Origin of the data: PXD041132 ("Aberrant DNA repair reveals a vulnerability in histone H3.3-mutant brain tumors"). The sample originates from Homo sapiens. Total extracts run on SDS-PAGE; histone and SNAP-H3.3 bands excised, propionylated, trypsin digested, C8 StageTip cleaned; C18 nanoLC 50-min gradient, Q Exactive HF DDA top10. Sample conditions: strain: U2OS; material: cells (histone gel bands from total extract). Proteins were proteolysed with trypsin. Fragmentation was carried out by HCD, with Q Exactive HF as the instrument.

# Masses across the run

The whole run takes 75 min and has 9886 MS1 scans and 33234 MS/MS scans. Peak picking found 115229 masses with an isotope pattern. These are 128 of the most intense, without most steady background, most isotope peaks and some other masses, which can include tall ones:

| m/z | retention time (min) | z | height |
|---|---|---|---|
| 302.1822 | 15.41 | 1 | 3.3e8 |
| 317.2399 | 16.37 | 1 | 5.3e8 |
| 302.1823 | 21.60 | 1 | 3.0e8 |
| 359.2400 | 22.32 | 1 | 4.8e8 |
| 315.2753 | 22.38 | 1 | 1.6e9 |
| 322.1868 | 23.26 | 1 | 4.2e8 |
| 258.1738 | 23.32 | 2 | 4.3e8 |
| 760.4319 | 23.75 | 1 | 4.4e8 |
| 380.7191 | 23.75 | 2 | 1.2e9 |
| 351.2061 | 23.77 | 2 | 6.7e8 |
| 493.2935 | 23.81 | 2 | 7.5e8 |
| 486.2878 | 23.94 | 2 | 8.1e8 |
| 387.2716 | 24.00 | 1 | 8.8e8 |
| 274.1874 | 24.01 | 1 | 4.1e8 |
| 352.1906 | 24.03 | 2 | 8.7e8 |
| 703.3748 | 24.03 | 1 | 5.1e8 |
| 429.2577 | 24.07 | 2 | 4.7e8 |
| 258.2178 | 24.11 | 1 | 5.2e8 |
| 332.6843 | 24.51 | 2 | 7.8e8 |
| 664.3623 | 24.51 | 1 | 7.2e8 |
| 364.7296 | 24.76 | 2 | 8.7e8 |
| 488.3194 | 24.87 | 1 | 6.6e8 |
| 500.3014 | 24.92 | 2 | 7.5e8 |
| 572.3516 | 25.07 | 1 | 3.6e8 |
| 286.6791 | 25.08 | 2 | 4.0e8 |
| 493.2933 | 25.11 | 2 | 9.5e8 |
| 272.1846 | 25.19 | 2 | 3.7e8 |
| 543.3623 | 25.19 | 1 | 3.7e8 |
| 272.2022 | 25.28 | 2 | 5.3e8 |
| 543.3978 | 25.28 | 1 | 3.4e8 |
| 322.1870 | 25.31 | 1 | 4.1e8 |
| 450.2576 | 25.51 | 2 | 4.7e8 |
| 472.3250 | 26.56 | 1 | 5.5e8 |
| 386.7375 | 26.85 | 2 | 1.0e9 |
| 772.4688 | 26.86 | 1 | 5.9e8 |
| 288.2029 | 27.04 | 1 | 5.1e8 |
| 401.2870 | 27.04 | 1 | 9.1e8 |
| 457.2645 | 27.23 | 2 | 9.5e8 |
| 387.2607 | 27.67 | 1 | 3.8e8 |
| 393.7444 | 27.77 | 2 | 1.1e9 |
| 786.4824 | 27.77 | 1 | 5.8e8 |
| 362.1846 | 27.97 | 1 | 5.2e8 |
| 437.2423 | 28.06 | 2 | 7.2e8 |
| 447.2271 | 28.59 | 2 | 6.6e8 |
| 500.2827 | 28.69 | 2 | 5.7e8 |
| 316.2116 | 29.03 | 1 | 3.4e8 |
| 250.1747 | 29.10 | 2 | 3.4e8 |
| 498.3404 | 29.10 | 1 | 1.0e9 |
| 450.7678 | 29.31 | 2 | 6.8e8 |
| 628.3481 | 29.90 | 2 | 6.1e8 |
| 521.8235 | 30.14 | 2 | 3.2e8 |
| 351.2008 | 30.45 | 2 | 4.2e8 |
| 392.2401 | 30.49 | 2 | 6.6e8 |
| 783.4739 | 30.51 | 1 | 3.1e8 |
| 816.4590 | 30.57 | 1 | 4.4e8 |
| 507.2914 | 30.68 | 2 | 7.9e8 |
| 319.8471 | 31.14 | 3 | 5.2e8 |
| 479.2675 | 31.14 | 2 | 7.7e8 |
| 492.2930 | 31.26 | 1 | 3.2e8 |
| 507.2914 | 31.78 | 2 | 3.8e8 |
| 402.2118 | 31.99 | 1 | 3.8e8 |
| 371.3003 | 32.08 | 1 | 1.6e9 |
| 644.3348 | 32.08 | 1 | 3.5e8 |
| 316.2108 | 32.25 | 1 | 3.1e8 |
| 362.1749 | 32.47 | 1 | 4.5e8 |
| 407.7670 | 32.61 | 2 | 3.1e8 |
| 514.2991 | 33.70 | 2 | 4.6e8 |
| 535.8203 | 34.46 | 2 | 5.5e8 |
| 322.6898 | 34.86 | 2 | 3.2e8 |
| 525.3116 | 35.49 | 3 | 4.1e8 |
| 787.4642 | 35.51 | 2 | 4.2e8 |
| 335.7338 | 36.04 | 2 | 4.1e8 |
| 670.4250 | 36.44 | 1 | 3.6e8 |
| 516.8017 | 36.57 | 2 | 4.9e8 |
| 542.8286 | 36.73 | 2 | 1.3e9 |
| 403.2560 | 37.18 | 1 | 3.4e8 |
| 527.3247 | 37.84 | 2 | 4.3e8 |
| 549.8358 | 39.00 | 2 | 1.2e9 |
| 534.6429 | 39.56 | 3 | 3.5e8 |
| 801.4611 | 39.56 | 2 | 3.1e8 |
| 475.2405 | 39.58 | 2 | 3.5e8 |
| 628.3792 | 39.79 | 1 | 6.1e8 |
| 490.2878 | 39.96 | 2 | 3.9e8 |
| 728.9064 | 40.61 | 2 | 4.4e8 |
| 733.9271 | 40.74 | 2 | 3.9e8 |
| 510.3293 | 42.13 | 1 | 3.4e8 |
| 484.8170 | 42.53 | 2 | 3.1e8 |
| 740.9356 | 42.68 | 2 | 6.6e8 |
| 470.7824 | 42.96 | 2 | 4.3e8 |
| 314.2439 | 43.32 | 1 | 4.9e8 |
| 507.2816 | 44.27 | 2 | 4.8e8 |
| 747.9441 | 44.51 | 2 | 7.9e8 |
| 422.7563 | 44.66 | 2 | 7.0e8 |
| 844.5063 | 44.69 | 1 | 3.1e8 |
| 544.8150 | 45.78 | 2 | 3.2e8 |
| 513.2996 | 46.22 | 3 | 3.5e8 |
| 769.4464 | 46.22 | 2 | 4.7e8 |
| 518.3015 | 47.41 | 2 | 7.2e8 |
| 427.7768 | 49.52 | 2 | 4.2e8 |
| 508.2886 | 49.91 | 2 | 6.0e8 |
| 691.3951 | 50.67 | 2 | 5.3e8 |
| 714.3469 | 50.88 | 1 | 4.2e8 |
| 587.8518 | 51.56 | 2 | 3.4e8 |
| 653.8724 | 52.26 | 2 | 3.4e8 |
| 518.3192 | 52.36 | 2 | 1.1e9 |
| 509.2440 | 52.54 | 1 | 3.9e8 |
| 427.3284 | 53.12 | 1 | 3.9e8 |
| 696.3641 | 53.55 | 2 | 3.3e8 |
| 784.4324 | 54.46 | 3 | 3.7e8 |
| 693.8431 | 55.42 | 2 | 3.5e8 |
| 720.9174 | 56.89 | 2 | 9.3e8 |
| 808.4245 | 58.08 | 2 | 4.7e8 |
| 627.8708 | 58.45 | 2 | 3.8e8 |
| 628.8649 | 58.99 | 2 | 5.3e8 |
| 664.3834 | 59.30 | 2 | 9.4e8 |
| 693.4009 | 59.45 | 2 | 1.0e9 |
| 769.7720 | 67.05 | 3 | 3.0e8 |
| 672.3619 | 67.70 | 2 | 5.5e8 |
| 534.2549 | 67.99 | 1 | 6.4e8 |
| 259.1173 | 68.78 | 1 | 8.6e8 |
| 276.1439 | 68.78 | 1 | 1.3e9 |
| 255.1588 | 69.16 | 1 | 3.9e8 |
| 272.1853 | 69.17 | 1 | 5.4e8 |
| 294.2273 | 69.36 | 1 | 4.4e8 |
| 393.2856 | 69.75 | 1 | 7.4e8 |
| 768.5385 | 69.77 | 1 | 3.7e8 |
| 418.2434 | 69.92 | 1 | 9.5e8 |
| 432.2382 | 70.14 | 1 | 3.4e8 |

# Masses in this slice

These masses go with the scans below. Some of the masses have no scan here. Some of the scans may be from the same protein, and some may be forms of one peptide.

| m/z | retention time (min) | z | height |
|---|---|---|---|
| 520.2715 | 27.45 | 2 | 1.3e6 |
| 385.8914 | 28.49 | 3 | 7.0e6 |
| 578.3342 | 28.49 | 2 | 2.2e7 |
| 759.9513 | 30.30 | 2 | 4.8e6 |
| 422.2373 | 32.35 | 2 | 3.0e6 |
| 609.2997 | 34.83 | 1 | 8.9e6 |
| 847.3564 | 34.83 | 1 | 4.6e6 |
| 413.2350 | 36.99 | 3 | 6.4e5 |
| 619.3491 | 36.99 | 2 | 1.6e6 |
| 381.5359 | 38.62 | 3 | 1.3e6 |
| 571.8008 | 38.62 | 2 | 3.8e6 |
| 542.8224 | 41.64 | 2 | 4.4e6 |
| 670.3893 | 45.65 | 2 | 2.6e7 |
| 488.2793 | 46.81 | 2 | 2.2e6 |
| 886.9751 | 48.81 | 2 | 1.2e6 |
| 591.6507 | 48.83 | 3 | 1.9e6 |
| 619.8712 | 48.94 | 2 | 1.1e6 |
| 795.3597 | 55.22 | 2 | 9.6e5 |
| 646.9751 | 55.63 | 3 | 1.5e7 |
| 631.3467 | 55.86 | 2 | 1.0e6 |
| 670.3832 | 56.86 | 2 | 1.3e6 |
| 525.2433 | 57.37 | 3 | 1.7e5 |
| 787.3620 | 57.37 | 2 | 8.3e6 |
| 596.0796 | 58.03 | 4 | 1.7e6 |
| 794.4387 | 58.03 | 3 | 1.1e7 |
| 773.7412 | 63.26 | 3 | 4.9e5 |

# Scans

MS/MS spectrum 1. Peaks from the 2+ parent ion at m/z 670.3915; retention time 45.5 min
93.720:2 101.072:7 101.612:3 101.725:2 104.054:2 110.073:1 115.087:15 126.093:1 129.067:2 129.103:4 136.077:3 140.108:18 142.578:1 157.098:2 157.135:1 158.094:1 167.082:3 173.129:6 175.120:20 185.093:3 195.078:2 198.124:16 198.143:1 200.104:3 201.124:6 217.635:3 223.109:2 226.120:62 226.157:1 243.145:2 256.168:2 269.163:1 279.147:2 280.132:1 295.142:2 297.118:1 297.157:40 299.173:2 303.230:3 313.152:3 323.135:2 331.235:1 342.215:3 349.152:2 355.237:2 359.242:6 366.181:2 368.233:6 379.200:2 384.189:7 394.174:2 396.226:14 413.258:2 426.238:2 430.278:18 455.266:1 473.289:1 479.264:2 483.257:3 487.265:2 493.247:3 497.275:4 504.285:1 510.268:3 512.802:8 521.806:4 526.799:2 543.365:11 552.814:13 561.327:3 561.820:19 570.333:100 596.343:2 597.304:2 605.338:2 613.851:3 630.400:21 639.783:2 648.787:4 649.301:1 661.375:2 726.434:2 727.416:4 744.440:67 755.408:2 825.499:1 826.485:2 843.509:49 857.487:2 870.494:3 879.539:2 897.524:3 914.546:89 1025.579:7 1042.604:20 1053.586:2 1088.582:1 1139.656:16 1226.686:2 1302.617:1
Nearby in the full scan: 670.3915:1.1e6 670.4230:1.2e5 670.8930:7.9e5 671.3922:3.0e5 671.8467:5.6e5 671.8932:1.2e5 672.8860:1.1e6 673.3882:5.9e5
Candidate sequences:
  LSPQAVNSIAK(prop)R [very likely, 90%]
Marked peaks:
* 101.072 = imm. Q
* 157.098 = SP-CO internal
* 158.094 = y1-NH3
* 167.082 = SP-H2O internal
* 173.129 = a2
* 175.120 = y1
* 185.093 = SP internal
* 198.124 = PQ-CO internal
* 200.104 = QA internal
* 201.124 = b2
* 226.120 = PQ internal
* 256.168 = AK(prop) internal
* 295.142 = SPQ-H2O internal
* 297.157 = PQA internal
* 299.173 = QAV internal
* 313.152 = SPQ internal
* 342.215 = y2-NH3
* 359.242 = y2
* 384.189 = SPQA internal
* 396.226 = PQAV internal
* 426.238 = b4
* 430.278 = y3
* 479.264 = b5-H2O
* 497.275 = b5
* 510.268 = PQAVN internal
* 512.802 = y9-H2O++
* 521.806 = y9++
* 543.365 = y4
* 561.327 = y10-H2O++
* 561.820 = y10-NH3++
* 570.333 = y10++
* 596.343 = b6
* 597.304 = PQAVNS internal
* 605.338 = y11-NH3++
* 613.851 = y11++
* 630.400 = y5
* 726.434 = y6-H2O
* 727.416 = y6-NH3
* 744.440 = y6
* 825.499 = y7-H2O
* 826.485 = y7-NH3
* 843.509 = y7
* 897.524 = y8-NH3
* 914.546 = y8
* 1025.579 = y9-NH3
* 1042.604 = y9
* 1139.656 = y10
* 1226.686 = y11

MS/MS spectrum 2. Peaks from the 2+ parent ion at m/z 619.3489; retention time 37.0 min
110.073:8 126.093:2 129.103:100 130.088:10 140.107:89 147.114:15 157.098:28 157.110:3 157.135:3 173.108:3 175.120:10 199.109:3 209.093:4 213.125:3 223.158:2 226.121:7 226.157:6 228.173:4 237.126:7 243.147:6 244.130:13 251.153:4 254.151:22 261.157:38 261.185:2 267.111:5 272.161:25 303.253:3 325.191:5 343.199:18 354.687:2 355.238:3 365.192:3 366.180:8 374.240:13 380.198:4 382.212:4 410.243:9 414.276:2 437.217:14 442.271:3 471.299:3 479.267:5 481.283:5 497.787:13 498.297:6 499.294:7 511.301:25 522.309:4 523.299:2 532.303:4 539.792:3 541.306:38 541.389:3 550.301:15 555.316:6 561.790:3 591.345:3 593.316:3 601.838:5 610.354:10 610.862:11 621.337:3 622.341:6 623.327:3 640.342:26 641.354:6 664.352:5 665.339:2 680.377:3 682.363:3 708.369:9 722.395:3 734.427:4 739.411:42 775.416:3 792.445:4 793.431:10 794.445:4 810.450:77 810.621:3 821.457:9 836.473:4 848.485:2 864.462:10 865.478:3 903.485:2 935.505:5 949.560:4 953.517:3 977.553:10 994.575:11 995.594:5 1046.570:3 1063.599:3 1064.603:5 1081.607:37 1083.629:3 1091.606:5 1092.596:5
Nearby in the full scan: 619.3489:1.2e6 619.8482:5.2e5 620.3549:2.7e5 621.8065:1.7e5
Candidate sequences:
  GVSK(prop)AVEHINK [very likely, 90%]
Marked peaks:
* 110.073 = imm. H
* 129.103 = a2
* 130.088 = y1-NH3
* 147.114 = y1
* 157.098 = b2
* 223.158 = HI-CO internal
* 226.121 = b3-H2O
* 243.147 = y2-H2O
* 244.130 = b3
* 251.153 = HI internal
* 254.151 = SK(prop)-H2O internal
* 261.157 = y2
* 267.111 = EH internal
* 272.161 = SK(prop) internal
* 325.191 = SK(prop)A-H2O internal
* 343.199 = SK(prop)A internal
* 355.238 = K(prop)AV internal
* 366.180 = VEH internal
* 374.240 = y3
* 410.243 = b4-H2O
* 437.217 = AVEH internal
* 442.271 = VSK(prop)A internal
* 471.299 = a5
* 479.267 = VEHI internal
* 481.283 = b5-H2O
* 497.787 = y8++
* 499.294 = b5
* 511.301 = y4
* 532.303 = y9-H2O++
* 541.306 = y9++
* 622.341 = y5-H2O
* 640.342 = y5
* 722.395 = y6-NH3
* 739.411 = y6
* 792.445 = y7-H2O
* 793.431 = y7-NH3
* 810.450 = y7
* 864.462 = b8
* 977.553 = b9
* 994.575 = y8
* 1063.599 = y9-H2O
* 1081.607 = y9

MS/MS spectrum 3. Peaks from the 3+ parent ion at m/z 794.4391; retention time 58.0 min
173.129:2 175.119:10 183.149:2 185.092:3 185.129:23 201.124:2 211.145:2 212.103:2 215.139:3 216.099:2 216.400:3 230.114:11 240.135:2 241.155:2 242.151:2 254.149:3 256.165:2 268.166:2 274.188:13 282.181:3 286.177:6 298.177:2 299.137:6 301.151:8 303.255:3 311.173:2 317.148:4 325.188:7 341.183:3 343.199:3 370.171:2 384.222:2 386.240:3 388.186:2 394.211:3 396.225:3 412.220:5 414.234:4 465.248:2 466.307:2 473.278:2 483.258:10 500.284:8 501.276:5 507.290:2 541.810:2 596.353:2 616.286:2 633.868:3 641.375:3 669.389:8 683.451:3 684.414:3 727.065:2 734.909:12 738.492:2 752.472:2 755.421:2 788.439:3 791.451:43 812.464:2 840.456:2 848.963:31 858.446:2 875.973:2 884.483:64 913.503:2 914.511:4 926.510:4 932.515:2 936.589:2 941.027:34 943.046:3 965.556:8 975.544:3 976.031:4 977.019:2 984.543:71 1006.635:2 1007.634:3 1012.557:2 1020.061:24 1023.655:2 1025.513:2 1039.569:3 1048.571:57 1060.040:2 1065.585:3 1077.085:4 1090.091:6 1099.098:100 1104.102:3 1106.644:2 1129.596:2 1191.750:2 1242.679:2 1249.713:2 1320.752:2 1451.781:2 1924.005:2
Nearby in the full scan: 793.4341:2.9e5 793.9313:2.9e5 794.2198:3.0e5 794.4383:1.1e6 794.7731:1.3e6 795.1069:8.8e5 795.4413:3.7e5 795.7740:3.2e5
Candidate sequences:
  AITGASLADIMAK(prop)RNQK(prop)PEVR [very likely, 90%]
Marked peaks:
* 173.129 = SL-CO internal
* 175.119 = y1
* 185.129 = b2
* 201.124 = SL internal
* 212.103 = TGA-H2O internal
* 215.139 = IT internal
* 216.099 = GAS internal
* 230.114 = TGA internal
* 256.165 = AK(prop) internal
* 268.166 = b3-H2O
* 274.188 = y2
* 282.181 = K(prop)P internal
* 286.177 = b3
* 317.148 = TGAS internal
* 325.188 = b4-H2O
* 343.199 = b4
* 386.240 = a5
* 396.225 = b5-H2O
* 414.234 = b5
* 483.258 = b6-H2O
* 500.284 = y4
* 541.810 = y8++
* 633.868 = y9++
* 669.389 = y10++
* 734.909 = y11++
* 788.439 = precursor-H2O+++
* 791.451 = y12++
* 812.464 = y6
* 840.456 = b16-H2O++
* 848.963 = y13++
* 875.973 = y14-NH3++
* 884.483 = y14++
* 913.503 = b10
* 926.510 = y7
* 932.515 = b17-H2O++
* 941.027 = y15++
* 975.544 = y16-H2O++
* 976.031 = y16-NH3++
* 984.543 = y16++
* 1020.061 = y17++
* 1039.569 = y18-H2O++
* 1048.571 = y18++
* 1065.585 = y8-NH3
* 1090.091 = y19-H2O++
* 1099.098 = y19++
* 1104.102 = b20++
* 1249.713 = y9-NH3
* 1320.752 = y10-NH3
* 1451.781 = y11-NH3

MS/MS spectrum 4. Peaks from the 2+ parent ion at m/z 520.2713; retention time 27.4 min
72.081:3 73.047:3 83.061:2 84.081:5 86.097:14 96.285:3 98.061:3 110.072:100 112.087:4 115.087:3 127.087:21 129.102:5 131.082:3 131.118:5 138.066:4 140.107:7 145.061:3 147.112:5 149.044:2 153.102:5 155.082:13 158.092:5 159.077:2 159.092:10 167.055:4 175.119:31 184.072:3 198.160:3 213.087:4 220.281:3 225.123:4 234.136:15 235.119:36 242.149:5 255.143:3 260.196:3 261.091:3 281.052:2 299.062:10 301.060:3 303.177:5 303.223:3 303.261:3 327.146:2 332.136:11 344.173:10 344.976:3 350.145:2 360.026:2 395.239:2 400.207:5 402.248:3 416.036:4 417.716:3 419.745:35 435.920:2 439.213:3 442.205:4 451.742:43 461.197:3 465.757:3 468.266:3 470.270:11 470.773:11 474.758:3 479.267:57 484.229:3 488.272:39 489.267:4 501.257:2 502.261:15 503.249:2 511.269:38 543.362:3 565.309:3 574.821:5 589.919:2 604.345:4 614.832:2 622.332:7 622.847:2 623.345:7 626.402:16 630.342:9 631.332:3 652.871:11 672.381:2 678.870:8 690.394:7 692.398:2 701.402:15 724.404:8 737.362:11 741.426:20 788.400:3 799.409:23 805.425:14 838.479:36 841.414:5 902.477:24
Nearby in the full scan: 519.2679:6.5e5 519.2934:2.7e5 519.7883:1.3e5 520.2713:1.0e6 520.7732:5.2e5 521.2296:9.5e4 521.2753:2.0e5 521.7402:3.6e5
Candidate sequences:
  HPDM(ox)K(prop)K(prop)R [very likely, 90%]
Marked peaks:
* 110.072 = imm. H
* 112.087 = imm. R-NH3
* 158.092 = y1-NH3
* 175.119 = y1
* 235.119 = b2
* 332.136 = b3-H2O
* 350.145 = b3
* 419.745 = y6-CH4SO++
* 451.742 = y6++
* 488.272 = precursor-CH4SO++
* 511.269 = precursor-H2O++
* 543.362 = y3
* 626.402 = y4-CH4SO
* 690.394 = y4
* 741.426 = y5-CH4SO
* 788.400 = y5-NH3
* 805.425 = y5
* 838.479 = y6-CH4SO
* 902.477 = y6

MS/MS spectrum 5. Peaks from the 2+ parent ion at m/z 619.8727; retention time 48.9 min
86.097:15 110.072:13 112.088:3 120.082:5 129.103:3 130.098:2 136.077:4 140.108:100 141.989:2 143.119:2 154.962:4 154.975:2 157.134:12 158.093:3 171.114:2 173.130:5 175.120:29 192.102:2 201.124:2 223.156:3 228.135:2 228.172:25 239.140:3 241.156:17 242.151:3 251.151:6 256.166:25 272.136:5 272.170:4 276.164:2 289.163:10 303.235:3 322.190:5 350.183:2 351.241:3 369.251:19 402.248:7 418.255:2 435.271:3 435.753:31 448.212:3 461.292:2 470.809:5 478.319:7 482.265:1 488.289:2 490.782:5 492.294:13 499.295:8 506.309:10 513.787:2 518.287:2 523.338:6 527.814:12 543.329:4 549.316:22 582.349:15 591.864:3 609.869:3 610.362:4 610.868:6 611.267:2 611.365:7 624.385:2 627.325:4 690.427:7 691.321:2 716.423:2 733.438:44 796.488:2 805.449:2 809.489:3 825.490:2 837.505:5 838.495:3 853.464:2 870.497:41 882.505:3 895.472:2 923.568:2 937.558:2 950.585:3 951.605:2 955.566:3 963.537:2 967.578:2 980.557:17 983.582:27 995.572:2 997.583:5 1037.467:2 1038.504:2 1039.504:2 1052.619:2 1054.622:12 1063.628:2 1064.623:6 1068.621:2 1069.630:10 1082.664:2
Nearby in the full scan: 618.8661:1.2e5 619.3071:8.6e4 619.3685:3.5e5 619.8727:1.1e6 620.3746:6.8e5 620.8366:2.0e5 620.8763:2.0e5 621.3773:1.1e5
Candidate sequences:
  K(prop)ALHK(prop)FLNR [very likely, 85%]
  other [long shot, 15%]
Marked peaks:
* 86.097 = imm. L/I
* 110.072 = imm. H
* 112.088 = imm. R-NH3
* 120.082 = imm. F
* 157.134 = a1
* 158.093 = y1-NH3
* 175.120 = y1
* 223.156 = LH-CO internal
* 228.135 = LN internal
* 228.172 = a2
* 239.140 = b2-NH3
* 251.151 = LH internal
* 256.166 = b2
* 272.136 = y2-NH3
* 289.163 = y2
* 322.190 = HK(prop) internal
* 351.241 = b3-H2O
* 369.251 = b3
* 402.248 = y3
* 435.271 = LHK(prop) internal
* 435.753 = y6++
* 492.294 = y7++
* 506.309 = b4
* 527.814 = y8++
* 549.316 = y4
* 610.868 = precursor-H2O++
* 611.365 = precursor-NH3++
* 690.427 = b5
* 733.438 = y5
* 837.505 = b6
* 853.464 = y6-NH3
* 870.497 = y6
* 950.585 = b7
* 983.582 = y7
* 1054.622 = y8
* 1064.623 = b8

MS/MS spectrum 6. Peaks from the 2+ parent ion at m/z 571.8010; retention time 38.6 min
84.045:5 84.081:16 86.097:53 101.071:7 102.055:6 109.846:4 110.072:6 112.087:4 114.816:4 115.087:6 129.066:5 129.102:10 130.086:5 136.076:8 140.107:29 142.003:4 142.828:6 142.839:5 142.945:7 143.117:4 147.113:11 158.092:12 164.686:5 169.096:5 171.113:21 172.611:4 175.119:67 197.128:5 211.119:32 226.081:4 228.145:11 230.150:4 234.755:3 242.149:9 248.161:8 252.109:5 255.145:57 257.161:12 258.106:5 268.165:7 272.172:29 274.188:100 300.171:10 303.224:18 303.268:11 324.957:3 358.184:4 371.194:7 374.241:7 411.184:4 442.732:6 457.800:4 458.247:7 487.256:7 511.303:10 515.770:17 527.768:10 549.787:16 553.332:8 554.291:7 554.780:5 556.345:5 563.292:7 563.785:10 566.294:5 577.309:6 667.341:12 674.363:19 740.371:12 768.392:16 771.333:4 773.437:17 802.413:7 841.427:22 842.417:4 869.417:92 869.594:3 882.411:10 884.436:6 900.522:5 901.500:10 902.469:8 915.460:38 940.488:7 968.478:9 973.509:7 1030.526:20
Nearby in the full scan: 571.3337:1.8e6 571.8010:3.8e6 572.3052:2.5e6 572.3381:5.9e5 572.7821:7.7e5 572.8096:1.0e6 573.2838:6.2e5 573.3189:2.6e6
Candidate sequences:
  ARFTTYEVR [near certain, 99%]
Marked peaks:
* 84.045 = imm. E-H2O
* 102.055 = imm. E
* 112.087 = imm. R-NH3
* 136.076 = imm. Y
* 158.092 = y1-NH3
* 175.119 = y1
* 211.119 = b2-NH3
* 228.145 = b2
* 257.161 = y2-NH3
* 274.188 = y2
* 358.184 = b3-NH3
* 458.247 = b4-H2O
* 527.768 = y8-NH3++
* 563.292 = precursor-NH3++
* 566.294 = y4
* 577.309 = b5
* 667.341 = y5
* 740.371 = b6
* 768.392 = y6
* 869.417 = b7
* 915.460 = y7
* 940.488 = a8
* 968.478 = b8

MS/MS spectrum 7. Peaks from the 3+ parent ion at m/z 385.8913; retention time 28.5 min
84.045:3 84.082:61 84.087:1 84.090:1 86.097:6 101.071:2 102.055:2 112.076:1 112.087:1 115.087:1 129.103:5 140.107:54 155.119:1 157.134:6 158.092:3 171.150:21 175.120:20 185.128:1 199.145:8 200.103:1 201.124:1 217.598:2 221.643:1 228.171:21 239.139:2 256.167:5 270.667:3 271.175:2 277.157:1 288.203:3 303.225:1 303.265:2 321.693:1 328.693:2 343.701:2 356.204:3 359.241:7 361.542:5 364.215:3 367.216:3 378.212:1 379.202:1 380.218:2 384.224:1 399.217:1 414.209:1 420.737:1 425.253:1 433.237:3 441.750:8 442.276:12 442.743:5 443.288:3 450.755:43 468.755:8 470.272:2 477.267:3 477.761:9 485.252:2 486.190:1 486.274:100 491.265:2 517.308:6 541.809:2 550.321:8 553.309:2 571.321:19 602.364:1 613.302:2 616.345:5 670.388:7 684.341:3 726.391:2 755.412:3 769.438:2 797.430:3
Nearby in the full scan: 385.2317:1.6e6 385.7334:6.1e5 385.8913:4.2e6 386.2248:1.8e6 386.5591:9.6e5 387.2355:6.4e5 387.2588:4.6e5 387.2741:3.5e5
Candidate sequences:
  K(prop)AQREQAIR [very likely, 85%]
  (prop)-KAQREQAIR [long shot, 5%]
Positional isomers that this scan does not fully resolve.
Marked peaks (first sequence):
* 84.045 = imm. E-H2O
* 86.097 = imm. L/I
* 101.071 = imm. Q
* 102.055 = imm. E
* 112.087 = imm. R-NH3
* 157.134 = a1
* 158.092 = y1-NH3
* 175.120 = y1
* 185.128 = AI internal
* 200.103 = AQ internal
* 228.171 = a2
* 239.139 = b2-NH3
* 256.167 = b2
* 270.667 = b4++
* 271.175 = y2-NH3
* 288.203 = y2
* 356.204 = AQR internal
* 359.241 = y3
* 378.212 = y6-NH3++
* 380.218 = precursor-NH3+++
* 384.224 = b3
* 399.217 = b6++
* 414.209 = QRE internal
* 441.750 = y7-H2O++
* 450.755 = y7++
* 470.272 = y4-NH3
* 477.267 = y8-H2O++
* 477.761 = y8-NH3++
* 486.274 = y8++
* 616.345 = y5
* 755.412 = y6-NH3
* 769.438 = a6
* 797.430 = b6

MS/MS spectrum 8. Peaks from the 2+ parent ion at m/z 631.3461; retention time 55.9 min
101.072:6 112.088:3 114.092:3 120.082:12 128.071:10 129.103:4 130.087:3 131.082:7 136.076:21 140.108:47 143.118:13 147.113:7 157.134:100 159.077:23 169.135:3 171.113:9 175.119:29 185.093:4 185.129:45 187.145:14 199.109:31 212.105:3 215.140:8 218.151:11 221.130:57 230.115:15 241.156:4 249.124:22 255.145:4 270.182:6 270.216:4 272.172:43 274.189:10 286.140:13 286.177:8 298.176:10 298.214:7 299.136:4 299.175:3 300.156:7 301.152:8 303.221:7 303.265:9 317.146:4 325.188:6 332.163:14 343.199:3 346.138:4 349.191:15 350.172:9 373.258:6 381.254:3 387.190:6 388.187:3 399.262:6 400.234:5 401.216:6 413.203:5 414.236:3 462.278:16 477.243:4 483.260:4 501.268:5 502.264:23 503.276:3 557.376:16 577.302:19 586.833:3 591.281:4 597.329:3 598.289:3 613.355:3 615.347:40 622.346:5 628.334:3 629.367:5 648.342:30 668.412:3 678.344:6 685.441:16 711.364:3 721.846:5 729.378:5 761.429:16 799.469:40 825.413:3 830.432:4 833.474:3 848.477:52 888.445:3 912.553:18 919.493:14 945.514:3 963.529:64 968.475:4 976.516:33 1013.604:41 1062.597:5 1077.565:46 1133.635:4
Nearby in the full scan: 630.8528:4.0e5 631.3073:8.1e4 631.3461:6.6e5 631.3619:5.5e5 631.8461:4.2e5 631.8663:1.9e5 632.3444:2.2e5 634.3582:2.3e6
Compared with scan 3, this peptide measures about 1119.62 Da lighter. Shared peaks include scan 3's b2, b3, b4 and b5.
Candidate sequences:
  AITGASLADIMAK [near certain, 99%]
Marked peaks:
* 129.103 = y1-H2O
* 130.087 = y1-NH3
* 147.113 = y1
* 157.134 = a2
* 185.129 = b2
* 212.105 = TGA-H2O internal
* 218.151 = y2
* 230.115 = TGA internal
* 286.177 = b3
* 300.156 = LAD internal
* 317.146 = TGAS internal
* 325.188 = b4-H2O
* 332.163 = y3-NH3
* 343.199 = b4
* 349.191 = y3
* 387.190 = SLAD internal
* 414.236 = b5
* 462.278 = y4
* 483.260 = b6-H2O
* 501.268 = b6
* 577.302 = y5
* 622.346 = precursor-H2O++
* 648.342 = y6
* 761.429 = y7
* 919.493 = y9
* 976.516 = y10
* 1077.565 = y11

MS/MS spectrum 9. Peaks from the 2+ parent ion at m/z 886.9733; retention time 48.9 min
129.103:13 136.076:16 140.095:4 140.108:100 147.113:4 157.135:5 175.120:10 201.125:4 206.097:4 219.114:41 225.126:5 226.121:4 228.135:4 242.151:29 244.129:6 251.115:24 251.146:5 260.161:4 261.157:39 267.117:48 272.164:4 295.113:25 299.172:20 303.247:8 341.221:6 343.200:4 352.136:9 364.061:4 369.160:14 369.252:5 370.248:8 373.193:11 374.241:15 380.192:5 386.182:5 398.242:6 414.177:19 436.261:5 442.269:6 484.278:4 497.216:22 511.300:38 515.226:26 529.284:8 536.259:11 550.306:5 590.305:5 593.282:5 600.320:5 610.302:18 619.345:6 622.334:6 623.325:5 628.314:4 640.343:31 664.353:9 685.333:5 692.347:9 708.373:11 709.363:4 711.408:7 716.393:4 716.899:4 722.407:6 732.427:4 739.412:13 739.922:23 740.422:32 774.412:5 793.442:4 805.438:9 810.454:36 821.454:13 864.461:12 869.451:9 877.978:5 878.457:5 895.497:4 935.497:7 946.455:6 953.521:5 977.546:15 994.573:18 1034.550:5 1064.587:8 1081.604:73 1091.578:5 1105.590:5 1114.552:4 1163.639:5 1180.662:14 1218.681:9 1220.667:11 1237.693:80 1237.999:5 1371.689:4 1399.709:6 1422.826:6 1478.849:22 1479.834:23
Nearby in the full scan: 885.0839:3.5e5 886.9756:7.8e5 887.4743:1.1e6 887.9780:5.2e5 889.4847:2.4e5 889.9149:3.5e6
Against scan 2, the neutral mass is about 535.25 Da heavier. The peaks in common include that scan's y2, y3, y4, y5, y6, y7, y8 and y9. Moved by the same mass: scan 2's b2 to 692.347 (b6 here), b5 to 1034.550 (b9 here), b8 to 1399.709 (b12 here).
Candidate sequences:
  YMGK(prop)GVSK(prop)AVEHINK [very likely, 90%]
Marked peaks:
* 129.103 = y1-H2O
* 136.076 = imm. Y
* 147.113 = y1
* 228.135 = IN internal
* 242.151 = GK(prop) internal
* 244.129 = y2-NH3
* 261.157 = y2
* 267.117 = a2
* 272.164 = SK(prop) internal
* 295.113 = b2
* 299.172 = GK(prop)G internal
* 341.221 = K(prop)GV internal
* 343.200 = SK(prop)A internal
* 352.136 = b3
* 373.193 = MGK(prop) internal
* 374.241 = y3
* 380.192 = EHI internal
* 398.242 = GK(prop)GV internal
* 442.269 = VSK(prop)A internal
* 484.278 = K(prop)AVE internal
* 511.300 = y4
* 536.259 = b4
* 593.282 = b5
* 619.345 = y11++
* 622.334 = y5-H2O
* 623.325 = y5-NH3
* 640.343 = y5
* 664.353 = a6
* 692.347 = b6
* 711.408 = y12++
* 739.412 = y6
* 739.922 = y13++
* 740.422 = y13++ isotope
* 805.438 = y14++
* 810.454 = y7
* 877.978 = precursor-H2O++
* 878.457 = precursor-NH3++
* 946.455 = b8-NH3
* 977.546 = y8-NH3
* 994.573 = y8
* 1034.550 = b9
* 1064.587 = y9-NH3
* 1081.604 = y9
* 1163.639 = y10-NH3
* 1180.662 = y10
* 1220.667 = y11-NH3
* 1237.693 = y11
* 1399.709 = b12
* 1478.849 = y13

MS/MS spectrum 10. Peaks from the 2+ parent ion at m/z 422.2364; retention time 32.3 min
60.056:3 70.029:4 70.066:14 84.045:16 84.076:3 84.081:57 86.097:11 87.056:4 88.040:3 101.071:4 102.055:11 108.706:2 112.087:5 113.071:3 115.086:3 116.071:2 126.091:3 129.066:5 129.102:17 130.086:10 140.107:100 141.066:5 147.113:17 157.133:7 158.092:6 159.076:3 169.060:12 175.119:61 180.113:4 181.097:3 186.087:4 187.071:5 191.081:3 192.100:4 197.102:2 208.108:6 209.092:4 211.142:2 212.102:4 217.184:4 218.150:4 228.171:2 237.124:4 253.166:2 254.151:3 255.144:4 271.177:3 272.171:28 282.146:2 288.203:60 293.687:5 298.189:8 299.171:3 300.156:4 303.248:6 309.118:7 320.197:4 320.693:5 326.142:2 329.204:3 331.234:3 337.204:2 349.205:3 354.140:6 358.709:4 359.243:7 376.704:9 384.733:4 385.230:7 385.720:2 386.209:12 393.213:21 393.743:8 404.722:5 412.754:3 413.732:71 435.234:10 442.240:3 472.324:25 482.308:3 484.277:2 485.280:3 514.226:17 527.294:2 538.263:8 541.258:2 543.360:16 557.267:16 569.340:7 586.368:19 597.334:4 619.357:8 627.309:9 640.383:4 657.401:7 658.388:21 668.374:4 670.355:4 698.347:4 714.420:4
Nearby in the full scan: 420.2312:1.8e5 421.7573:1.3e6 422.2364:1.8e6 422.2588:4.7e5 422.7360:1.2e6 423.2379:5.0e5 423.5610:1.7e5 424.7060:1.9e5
Candidate sequences:
  EGANK(prop)LR [very likely, 90%]
Marked peaks:
* 84.045 = imm. E-H2O
* 86.097 = imm. L/I
* 87.056 = imm. N
* 102.055 = a1
* 112.087 = imm. R-NH3
* 158.092 = y1-NH3
* 159.076 = a2
* 169.060 = b2-H2O
* 175.119 = y1
* 187.071 = b2
* 271.177 = y2-NH3
* 288.203 = y2
* 293.687 = y4++
* 320.693 = y5-NH3++
* 329.204 = y5++
* 349.205 = y6-NH3++
* 354.140 = b4-H2O
* 472.324 = y3
* 538.263 = b5-H2O
* 569.340 = y4-NH3
* 586.368 = y4
* 640.383 = y5-NH3
* 657.401 = y5
* 714.420 = y6

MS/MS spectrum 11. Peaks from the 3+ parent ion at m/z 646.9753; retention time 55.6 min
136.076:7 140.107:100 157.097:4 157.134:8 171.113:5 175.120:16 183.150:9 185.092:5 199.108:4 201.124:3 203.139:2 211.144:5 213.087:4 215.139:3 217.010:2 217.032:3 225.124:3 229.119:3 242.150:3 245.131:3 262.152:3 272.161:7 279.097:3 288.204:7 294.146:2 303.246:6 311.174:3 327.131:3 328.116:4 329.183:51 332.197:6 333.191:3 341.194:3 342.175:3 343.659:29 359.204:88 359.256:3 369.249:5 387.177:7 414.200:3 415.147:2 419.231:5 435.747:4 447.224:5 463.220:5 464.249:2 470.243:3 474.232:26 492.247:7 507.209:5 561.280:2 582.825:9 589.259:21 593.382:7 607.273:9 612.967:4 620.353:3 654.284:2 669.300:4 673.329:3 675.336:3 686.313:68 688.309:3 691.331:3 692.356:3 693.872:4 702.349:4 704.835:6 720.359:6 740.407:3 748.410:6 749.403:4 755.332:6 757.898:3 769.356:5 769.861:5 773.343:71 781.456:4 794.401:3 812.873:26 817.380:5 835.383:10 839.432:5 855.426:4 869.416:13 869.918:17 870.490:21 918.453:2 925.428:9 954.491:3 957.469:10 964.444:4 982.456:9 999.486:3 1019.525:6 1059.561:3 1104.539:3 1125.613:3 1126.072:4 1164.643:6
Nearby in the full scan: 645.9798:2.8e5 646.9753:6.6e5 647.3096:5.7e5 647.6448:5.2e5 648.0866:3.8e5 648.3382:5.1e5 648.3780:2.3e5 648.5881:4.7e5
Candidate sequences:
  SGK(prop)YDLDFK(prop)SPDDPSR [likely, 80%]
  other [long shot, 20%]
Marked peaks:
* 136.076 = imm. Y
* 157.097 = SP-CO internal
* 175.120 = y1
* 185.092 = SP internal
* 201.124 = DL-CO internal
* 213.087 = PD internal
* 229.119 = DL internal
* 242.150 = GK(prop) internal
* 262.152 = y2
* 272.161 = K(prop)S internal
* 279.097 = YD internal
* 311.174 = b3-H2O
* 328.116 = PDD internal
* 329.183 = b3
* 332.197 = FK(prop) internal
* 341.194 = y3-H2O
* 342.175 = y3-NH3
* 343.659 = y6++
* 359.204 = y3
* 387.177 = y7++
* 415.147 = SPDD internal
* 419.231 = FK(prop)S internal
* 447.224 = DFK(prop) internal
* 463.220 = K(prop)YD internal
* 464.249 = a4
* 474.232 = y4
* 492.247 = b4
* 507.209 = YDLD internal
* 589.259 = y5
* 607.273 = b5
* 686.313 = y6
* 702.349 = b6-H2O
* 720.359 = b6
* 755.332 = y7-H2O
* 773.343 = y7
* 817.380 = b7-H2O
* 835.383 = b7
* 957.469 = y8
* 964.444 = b8-H2O
* 982.456 = b8
* 1104.539 = y9

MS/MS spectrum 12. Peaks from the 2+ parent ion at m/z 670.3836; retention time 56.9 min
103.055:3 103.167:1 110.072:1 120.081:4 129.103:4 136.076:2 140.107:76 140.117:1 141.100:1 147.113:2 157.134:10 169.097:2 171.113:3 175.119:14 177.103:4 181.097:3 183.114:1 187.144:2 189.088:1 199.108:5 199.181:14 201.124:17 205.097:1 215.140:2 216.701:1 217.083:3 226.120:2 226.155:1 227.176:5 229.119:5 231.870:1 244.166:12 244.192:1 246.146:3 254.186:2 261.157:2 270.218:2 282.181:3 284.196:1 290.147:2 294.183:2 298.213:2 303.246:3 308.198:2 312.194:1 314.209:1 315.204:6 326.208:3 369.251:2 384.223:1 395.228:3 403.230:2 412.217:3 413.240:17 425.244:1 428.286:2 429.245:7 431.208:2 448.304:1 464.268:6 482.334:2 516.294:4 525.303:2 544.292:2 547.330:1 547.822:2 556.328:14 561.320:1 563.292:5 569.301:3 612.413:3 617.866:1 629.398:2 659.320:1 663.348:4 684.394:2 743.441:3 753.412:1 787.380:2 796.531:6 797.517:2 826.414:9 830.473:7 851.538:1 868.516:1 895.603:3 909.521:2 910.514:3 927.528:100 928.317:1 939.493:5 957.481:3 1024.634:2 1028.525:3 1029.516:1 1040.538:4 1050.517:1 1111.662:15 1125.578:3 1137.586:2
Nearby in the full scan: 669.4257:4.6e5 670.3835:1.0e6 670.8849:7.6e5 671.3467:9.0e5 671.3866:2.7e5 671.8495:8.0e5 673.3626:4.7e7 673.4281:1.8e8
Candidate sequences:
  DIK(prop)PSNILLDR [very likely, 90%]
Marked peaks:
* 175.119 = y1
* 199.181 = IL-CO internal
* 201.124 = a2
* 227.176 = IL internal
* 229.119 = b2
* 254.186 = K(prop)P-CO internal
* 270.218 = IK(prop)-CO internal
* 282.181 = K(prop)P internal
* 290.147 = y2
* 298.213 = IK(prop) internal
* 315.204 = y5++
* 395.228 = b3-H2O
* 403.230 = y3
* 412.217 = PSNI internal
* 413.240 = b3
* 464.268 = y8++
* 525.303 = PSNIL internal
* 556.328 = y9++
* 629.398 = y5
* 743.441 = y6
* 830.473 = y7
* 909.521 = y8-H2O
* 927.528 = y8

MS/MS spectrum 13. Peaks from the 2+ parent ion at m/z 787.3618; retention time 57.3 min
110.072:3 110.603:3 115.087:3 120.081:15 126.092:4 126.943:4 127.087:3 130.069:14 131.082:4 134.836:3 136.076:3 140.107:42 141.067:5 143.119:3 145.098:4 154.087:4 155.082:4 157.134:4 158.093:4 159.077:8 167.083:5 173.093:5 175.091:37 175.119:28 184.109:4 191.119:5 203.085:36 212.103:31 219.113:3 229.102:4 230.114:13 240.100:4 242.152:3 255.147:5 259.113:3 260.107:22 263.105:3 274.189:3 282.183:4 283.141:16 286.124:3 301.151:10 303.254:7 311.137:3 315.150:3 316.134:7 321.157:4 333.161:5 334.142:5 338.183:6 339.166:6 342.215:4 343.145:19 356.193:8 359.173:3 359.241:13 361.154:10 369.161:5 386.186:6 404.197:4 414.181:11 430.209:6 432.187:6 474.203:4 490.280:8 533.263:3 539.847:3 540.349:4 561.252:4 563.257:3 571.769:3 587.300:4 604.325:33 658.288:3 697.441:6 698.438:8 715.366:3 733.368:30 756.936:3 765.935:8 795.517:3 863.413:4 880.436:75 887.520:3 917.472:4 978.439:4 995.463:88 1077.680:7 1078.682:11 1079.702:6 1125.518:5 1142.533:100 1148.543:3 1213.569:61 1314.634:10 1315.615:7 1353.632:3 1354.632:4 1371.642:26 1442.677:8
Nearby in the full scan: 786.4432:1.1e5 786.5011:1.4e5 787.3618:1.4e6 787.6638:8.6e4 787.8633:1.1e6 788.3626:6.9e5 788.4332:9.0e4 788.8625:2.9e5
Candidate sequences:
  MAGTAFDFENMK(prop)R [very likely, 90%]
Marked peaks:
* 120.081 = imm. F
* 131.082 = GT-CO internal
* 141.067 = GT-H2O internal
* 145.098 = TA-CO internal
* 155.082 = TA-H2O internal
* 158.093 = y1-NH3
* 159.077 = GT internal
* 173.093 = TA internal
* 175.091 = a2
* 175.119 = y1
* 191.119 = AF-CO internal
* 203.085 = b2
* 212.103 = AGT-H2O internal
* 219.113 = AF internal
* 230.114 = AGT internal
* 260.107 = b3
* 263.105 = FD internal
* 301.151 = AGTA internal
* 333.161 = a4
* 334.142 = AFD internal
* 342.215 = y2-NH3
* 343.145 = b4-H2O
* 359.241 = y2
* 361.154 = b4
* 414.181 = b5-H2O
* 430.209 = NMK(prop) internal
* 490.280 = y3
* 561.252 = b6-H2O
* 563.257 = y8-NH3++
* 571.769 = y8++
* 587.300 = y4-NH3
* 604.325 = y4
* 733.368 = y5
* 863.413 = y6-NH3
* 880.436 = y6
* 978.439 = y7-NH3
* 995.463 = y7
* 1142.533 = y8
* 1213.569 = y9
* 1353.632 = y11-H2O
* 1354.632 = y11-H2O isotope
* 1371.642 = y11
* 1442.677 = y12

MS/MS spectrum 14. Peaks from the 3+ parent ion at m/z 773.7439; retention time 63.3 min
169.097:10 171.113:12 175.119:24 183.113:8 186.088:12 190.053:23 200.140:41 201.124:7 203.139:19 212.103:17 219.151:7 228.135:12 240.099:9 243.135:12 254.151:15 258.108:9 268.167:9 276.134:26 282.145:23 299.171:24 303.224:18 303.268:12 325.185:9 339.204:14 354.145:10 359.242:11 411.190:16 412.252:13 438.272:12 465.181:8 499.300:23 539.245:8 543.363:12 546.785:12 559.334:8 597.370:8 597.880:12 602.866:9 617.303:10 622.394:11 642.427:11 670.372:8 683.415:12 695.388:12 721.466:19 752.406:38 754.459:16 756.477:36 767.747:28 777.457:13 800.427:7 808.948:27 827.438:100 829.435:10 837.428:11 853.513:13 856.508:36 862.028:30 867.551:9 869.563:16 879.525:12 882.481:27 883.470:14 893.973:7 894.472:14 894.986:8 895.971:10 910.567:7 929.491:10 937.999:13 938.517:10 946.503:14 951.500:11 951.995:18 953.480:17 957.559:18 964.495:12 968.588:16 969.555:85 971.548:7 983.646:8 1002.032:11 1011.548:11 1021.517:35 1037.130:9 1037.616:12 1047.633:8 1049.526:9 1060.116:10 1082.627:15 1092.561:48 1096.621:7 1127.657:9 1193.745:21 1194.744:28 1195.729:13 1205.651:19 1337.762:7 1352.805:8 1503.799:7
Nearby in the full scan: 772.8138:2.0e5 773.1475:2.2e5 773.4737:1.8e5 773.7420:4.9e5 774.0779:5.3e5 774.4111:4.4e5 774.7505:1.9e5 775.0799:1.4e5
Candidate sequences:
  QGLEQFINK(prop)IAGHPLAQNER [very likely, 90%]
Marked peaks:
* 175.119 = y1
* 186.088 = b2
* 282.145 = b3-NH3
* 299.171 = b3
* 411.190 = b4-NH3
* 539.245 = b5-NH3
* 546.785 = y10++
* 617.303 = y5
* 695.388 = y12++
* 752.406 = y13++
* 767.747 = precursor-H2O+++
* 800.427 = y14-NH3++
* 808.948 = y14++
* 827.438 = y7
* 882.481 = y15++
* 937.999 = y16-NH3++
* 946.503 = y16++
* 951.500 = b17++
* 951.995 = b17++ isotope
* 964.495 = y8
* 1002.032 = y17-H2O++
* 1021.517 = y9
* 1092.561 = y10
* 1205.651 = y11
* 1503.799 = y13

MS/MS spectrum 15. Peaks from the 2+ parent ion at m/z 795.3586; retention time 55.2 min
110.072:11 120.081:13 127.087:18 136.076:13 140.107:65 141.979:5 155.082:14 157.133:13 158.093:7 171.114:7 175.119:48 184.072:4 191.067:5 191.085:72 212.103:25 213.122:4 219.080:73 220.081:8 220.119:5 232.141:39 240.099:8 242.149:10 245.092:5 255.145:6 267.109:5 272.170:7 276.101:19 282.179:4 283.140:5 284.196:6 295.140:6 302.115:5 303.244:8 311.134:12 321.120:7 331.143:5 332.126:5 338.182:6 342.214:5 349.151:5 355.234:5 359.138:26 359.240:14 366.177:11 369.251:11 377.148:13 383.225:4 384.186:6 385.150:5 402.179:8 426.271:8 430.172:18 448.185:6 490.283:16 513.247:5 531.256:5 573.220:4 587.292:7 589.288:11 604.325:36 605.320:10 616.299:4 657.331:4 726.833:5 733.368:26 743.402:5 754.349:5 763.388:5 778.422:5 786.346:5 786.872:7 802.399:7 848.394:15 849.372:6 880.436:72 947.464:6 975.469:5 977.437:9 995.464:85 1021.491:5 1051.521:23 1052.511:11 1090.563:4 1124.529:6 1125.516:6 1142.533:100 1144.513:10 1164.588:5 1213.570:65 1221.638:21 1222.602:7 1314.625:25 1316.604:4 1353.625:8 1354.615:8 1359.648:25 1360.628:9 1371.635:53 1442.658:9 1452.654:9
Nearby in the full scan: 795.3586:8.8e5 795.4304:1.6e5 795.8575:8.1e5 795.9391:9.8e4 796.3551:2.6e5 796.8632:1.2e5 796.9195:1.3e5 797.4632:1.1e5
Compared with scan 13, this peptide measures about 15.99 Da heavier. The peaks in common include that scan's y3, y4, y5, y6, y7, y8, y9 and y11. Shifted by that mass: that scan's b2 to 219.080, b3 to 276.101, b4 to 377.148.
Candidate sequences:
  M(ox)AGTAFDFENMK(prop)R [very likely, 90%]
Marked peaks:
* 120.081 = imm. F
* 155.082 = b2-CH4SO
* 158.093 = y1-NH3
* 175.119 = y1
* 191.085 = a2
* 212.103 = b3-CH4SO
* 219.080 = b2
* 220.081 = b2 isotope
* 276.101 = b3
* 342.214 = y2-NH3
* 359.138 = b4-H2O
* 359.240 = y2
* 377.148 = b4
* 384.186 = b5-CH4SO
* 430.172 = b5-H2O
* 448.185 = b5
* 490.283 = y3
* 531.256 = b6-CH4SO
* 604.325 = y4
* 733.368 = y5
* 786.346 = precursor-H2O++
* 880.436 = y6
* 995.464 = y7
* 1124.529 = y8-H2O
* 1125.516 = y8-NH3
* 1142.533 = y8
* 1213.570 = y9
* 1314.625 = y10
* 1353.625 = y11-H2O
* 1354.615 = y11-NH3
* 1371.635 = y11

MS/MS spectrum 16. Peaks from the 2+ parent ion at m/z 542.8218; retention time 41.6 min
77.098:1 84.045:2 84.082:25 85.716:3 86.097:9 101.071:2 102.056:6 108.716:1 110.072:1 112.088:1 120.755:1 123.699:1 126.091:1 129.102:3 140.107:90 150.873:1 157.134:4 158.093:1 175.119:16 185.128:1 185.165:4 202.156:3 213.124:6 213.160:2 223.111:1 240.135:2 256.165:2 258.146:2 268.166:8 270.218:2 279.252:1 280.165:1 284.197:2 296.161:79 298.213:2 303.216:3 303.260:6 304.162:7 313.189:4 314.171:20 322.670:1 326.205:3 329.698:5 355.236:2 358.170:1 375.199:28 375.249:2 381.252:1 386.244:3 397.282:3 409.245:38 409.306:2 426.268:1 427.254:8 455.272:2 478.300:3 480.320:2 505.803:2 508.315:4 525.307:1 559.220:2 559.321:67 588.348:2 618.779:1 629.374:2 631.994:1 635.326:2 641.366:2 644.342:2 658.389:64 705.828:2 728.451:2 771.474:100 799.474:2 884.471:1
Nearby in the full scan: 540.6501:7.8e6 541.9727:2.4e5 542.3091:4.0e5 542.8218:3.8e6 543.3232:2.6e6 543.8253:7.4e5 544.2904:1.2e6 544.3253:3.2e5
Candidate sequences:
  EK(prop)LVK(prop)AER [very likely, 90%]
Marked peaks:
* 84.045 = imm. E-H2O
* 86.097 = imm. L/I
* 102.056 = a1
* 112.088 = imm. R-NH3
* 158.093 = y1-NH3
* 175.119 = y1
* 185.165 = LV-CO internal
* 213.160 = LV internal
* 256.165 = K(prop)A internal
* 270.218 = K(prop)L-CO internal
* 280.165 = y4++
* 284.197 = VK(prop) internal
* 296.161 = b2-H2O
* 298.213 = K(prop)L internal
* 304.162 = y2
* 314.171 = b2
* 329.698 = y5++
* 355.236 = VK(prop)A internal
* 358.170 = y3-NH3
* 375.199 = y3
* 386.244 = y6++
* 397.282 = K(prop)LV internal
* 409.245 = b3-H2O
* 427.254 = b3
* 478.300 = y7++
* 508.315 = b4-H2O
* 559.321 = y4
* 641.366 = y5-NH3
* 658.389 = y5
* 771.474 = y6

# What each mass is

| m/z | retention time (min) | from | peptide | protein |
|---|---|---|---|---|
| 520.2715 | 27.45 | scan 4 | HPDM(ox)K(prop)K(prop)R | CCT6A (or a close relative) |
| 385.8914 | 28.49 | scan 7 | K(prop)AQREQAIR (site uncertain) | RPL24 |
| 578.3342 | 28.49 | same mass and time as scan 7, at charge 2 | K(prop)AQREQAIR (site uncertain) | RPL24 |
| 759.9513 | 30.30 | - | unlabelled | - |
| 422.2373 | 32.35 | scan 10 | EGANK(prop)LR | ALDH3A2 |
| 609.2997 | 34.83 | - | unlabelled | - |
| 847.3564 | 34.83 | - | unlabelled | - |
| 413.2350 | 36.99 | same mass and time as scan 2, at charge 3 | GVSK(prop)AVEHINK | ENO1 |
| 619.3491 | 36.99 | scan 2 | GVSK(prop)AVEHINK | ENO1 |
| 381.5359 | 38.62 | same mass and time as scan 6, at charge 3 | ARFTTYEVR | SNX12 |
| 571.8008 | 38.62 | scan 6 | ARFTTYEVR | SNX12 |
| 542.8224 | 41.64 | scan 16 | EK(prop)LVK(prop)AER | CCT6A (or a close relative) |
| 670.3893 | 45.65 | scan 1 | LSPQAVNSIAK(prop)R | SRI |
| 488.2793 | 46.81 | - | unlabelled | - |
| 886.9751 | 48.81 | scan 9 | YMGK(prop)GVSK(prop)AVEHINK | ENO1 |
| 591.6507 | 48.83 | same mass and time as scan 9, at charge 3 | YMGK(prop)GVSK(prop)AVEHINK | ENO1 |
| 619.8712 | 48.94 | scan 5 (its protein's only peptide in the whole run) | K(prop)ALHK(prop)FLNR | SNX7 (rests on one peptide) |
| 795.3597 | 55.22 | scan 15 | M(ox)AGTAFDFENMK(prop)R | GDI1 |
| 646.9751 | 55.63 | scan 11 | SGK(prop)YDLDFK(prop)SPDDPSR (uncertain) | ENO1, if the peptide is right |
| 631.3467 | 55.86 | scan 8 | AITGASLADIMAK | RPL24 |
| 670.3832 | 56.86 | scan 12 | DIK(prop)PSNILLDR | MAP2K4 |
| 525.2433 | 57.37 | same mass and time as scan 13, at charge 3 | MAGTAFDFENMK(prop)R | GDI1 |
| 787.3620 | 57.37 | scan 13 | MAGTAFDFENMK(prop)R | GDI1 |
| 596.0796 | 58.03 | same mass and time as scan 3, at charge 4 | AITGASLADIMAK(prop)RNQK(prop)PEVR | RPL24 |
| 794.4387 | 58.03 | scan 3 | AITGASLADIMAK(prop)RNQK(prop)PEVR | RPL24 |
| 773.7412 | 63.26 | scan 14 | QGLEQFINK(prop)IAGHPLAQNER | SNX12 |

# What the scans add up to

- Scans 2 and 9: 2 peptides of Alpha-enolase (ENO1, P06733). These scans cover residues 57-71 of its 434 residues. Scan 11 may belong here too.
- Scans 3, 7 and 8: 3 peptides of Large ribosomal subunit protein eL24 (RPL24, P83731). These scans cover residues 81-110 of its 157 residues.
- Scans 4 and 16: 2 peptides of T-complex protein 1 subunit zeta (CCT6A, P40227). These scans cover residues 218-224 and 257-264 of its 531 residues. Each could also come from a close relative.
- Scans 6 and 14: 2 peptides of Sorting nexin-12 (SNX12, Q9UMY4). These scans cover residues 45-53 and 121-140 of its 162 residues.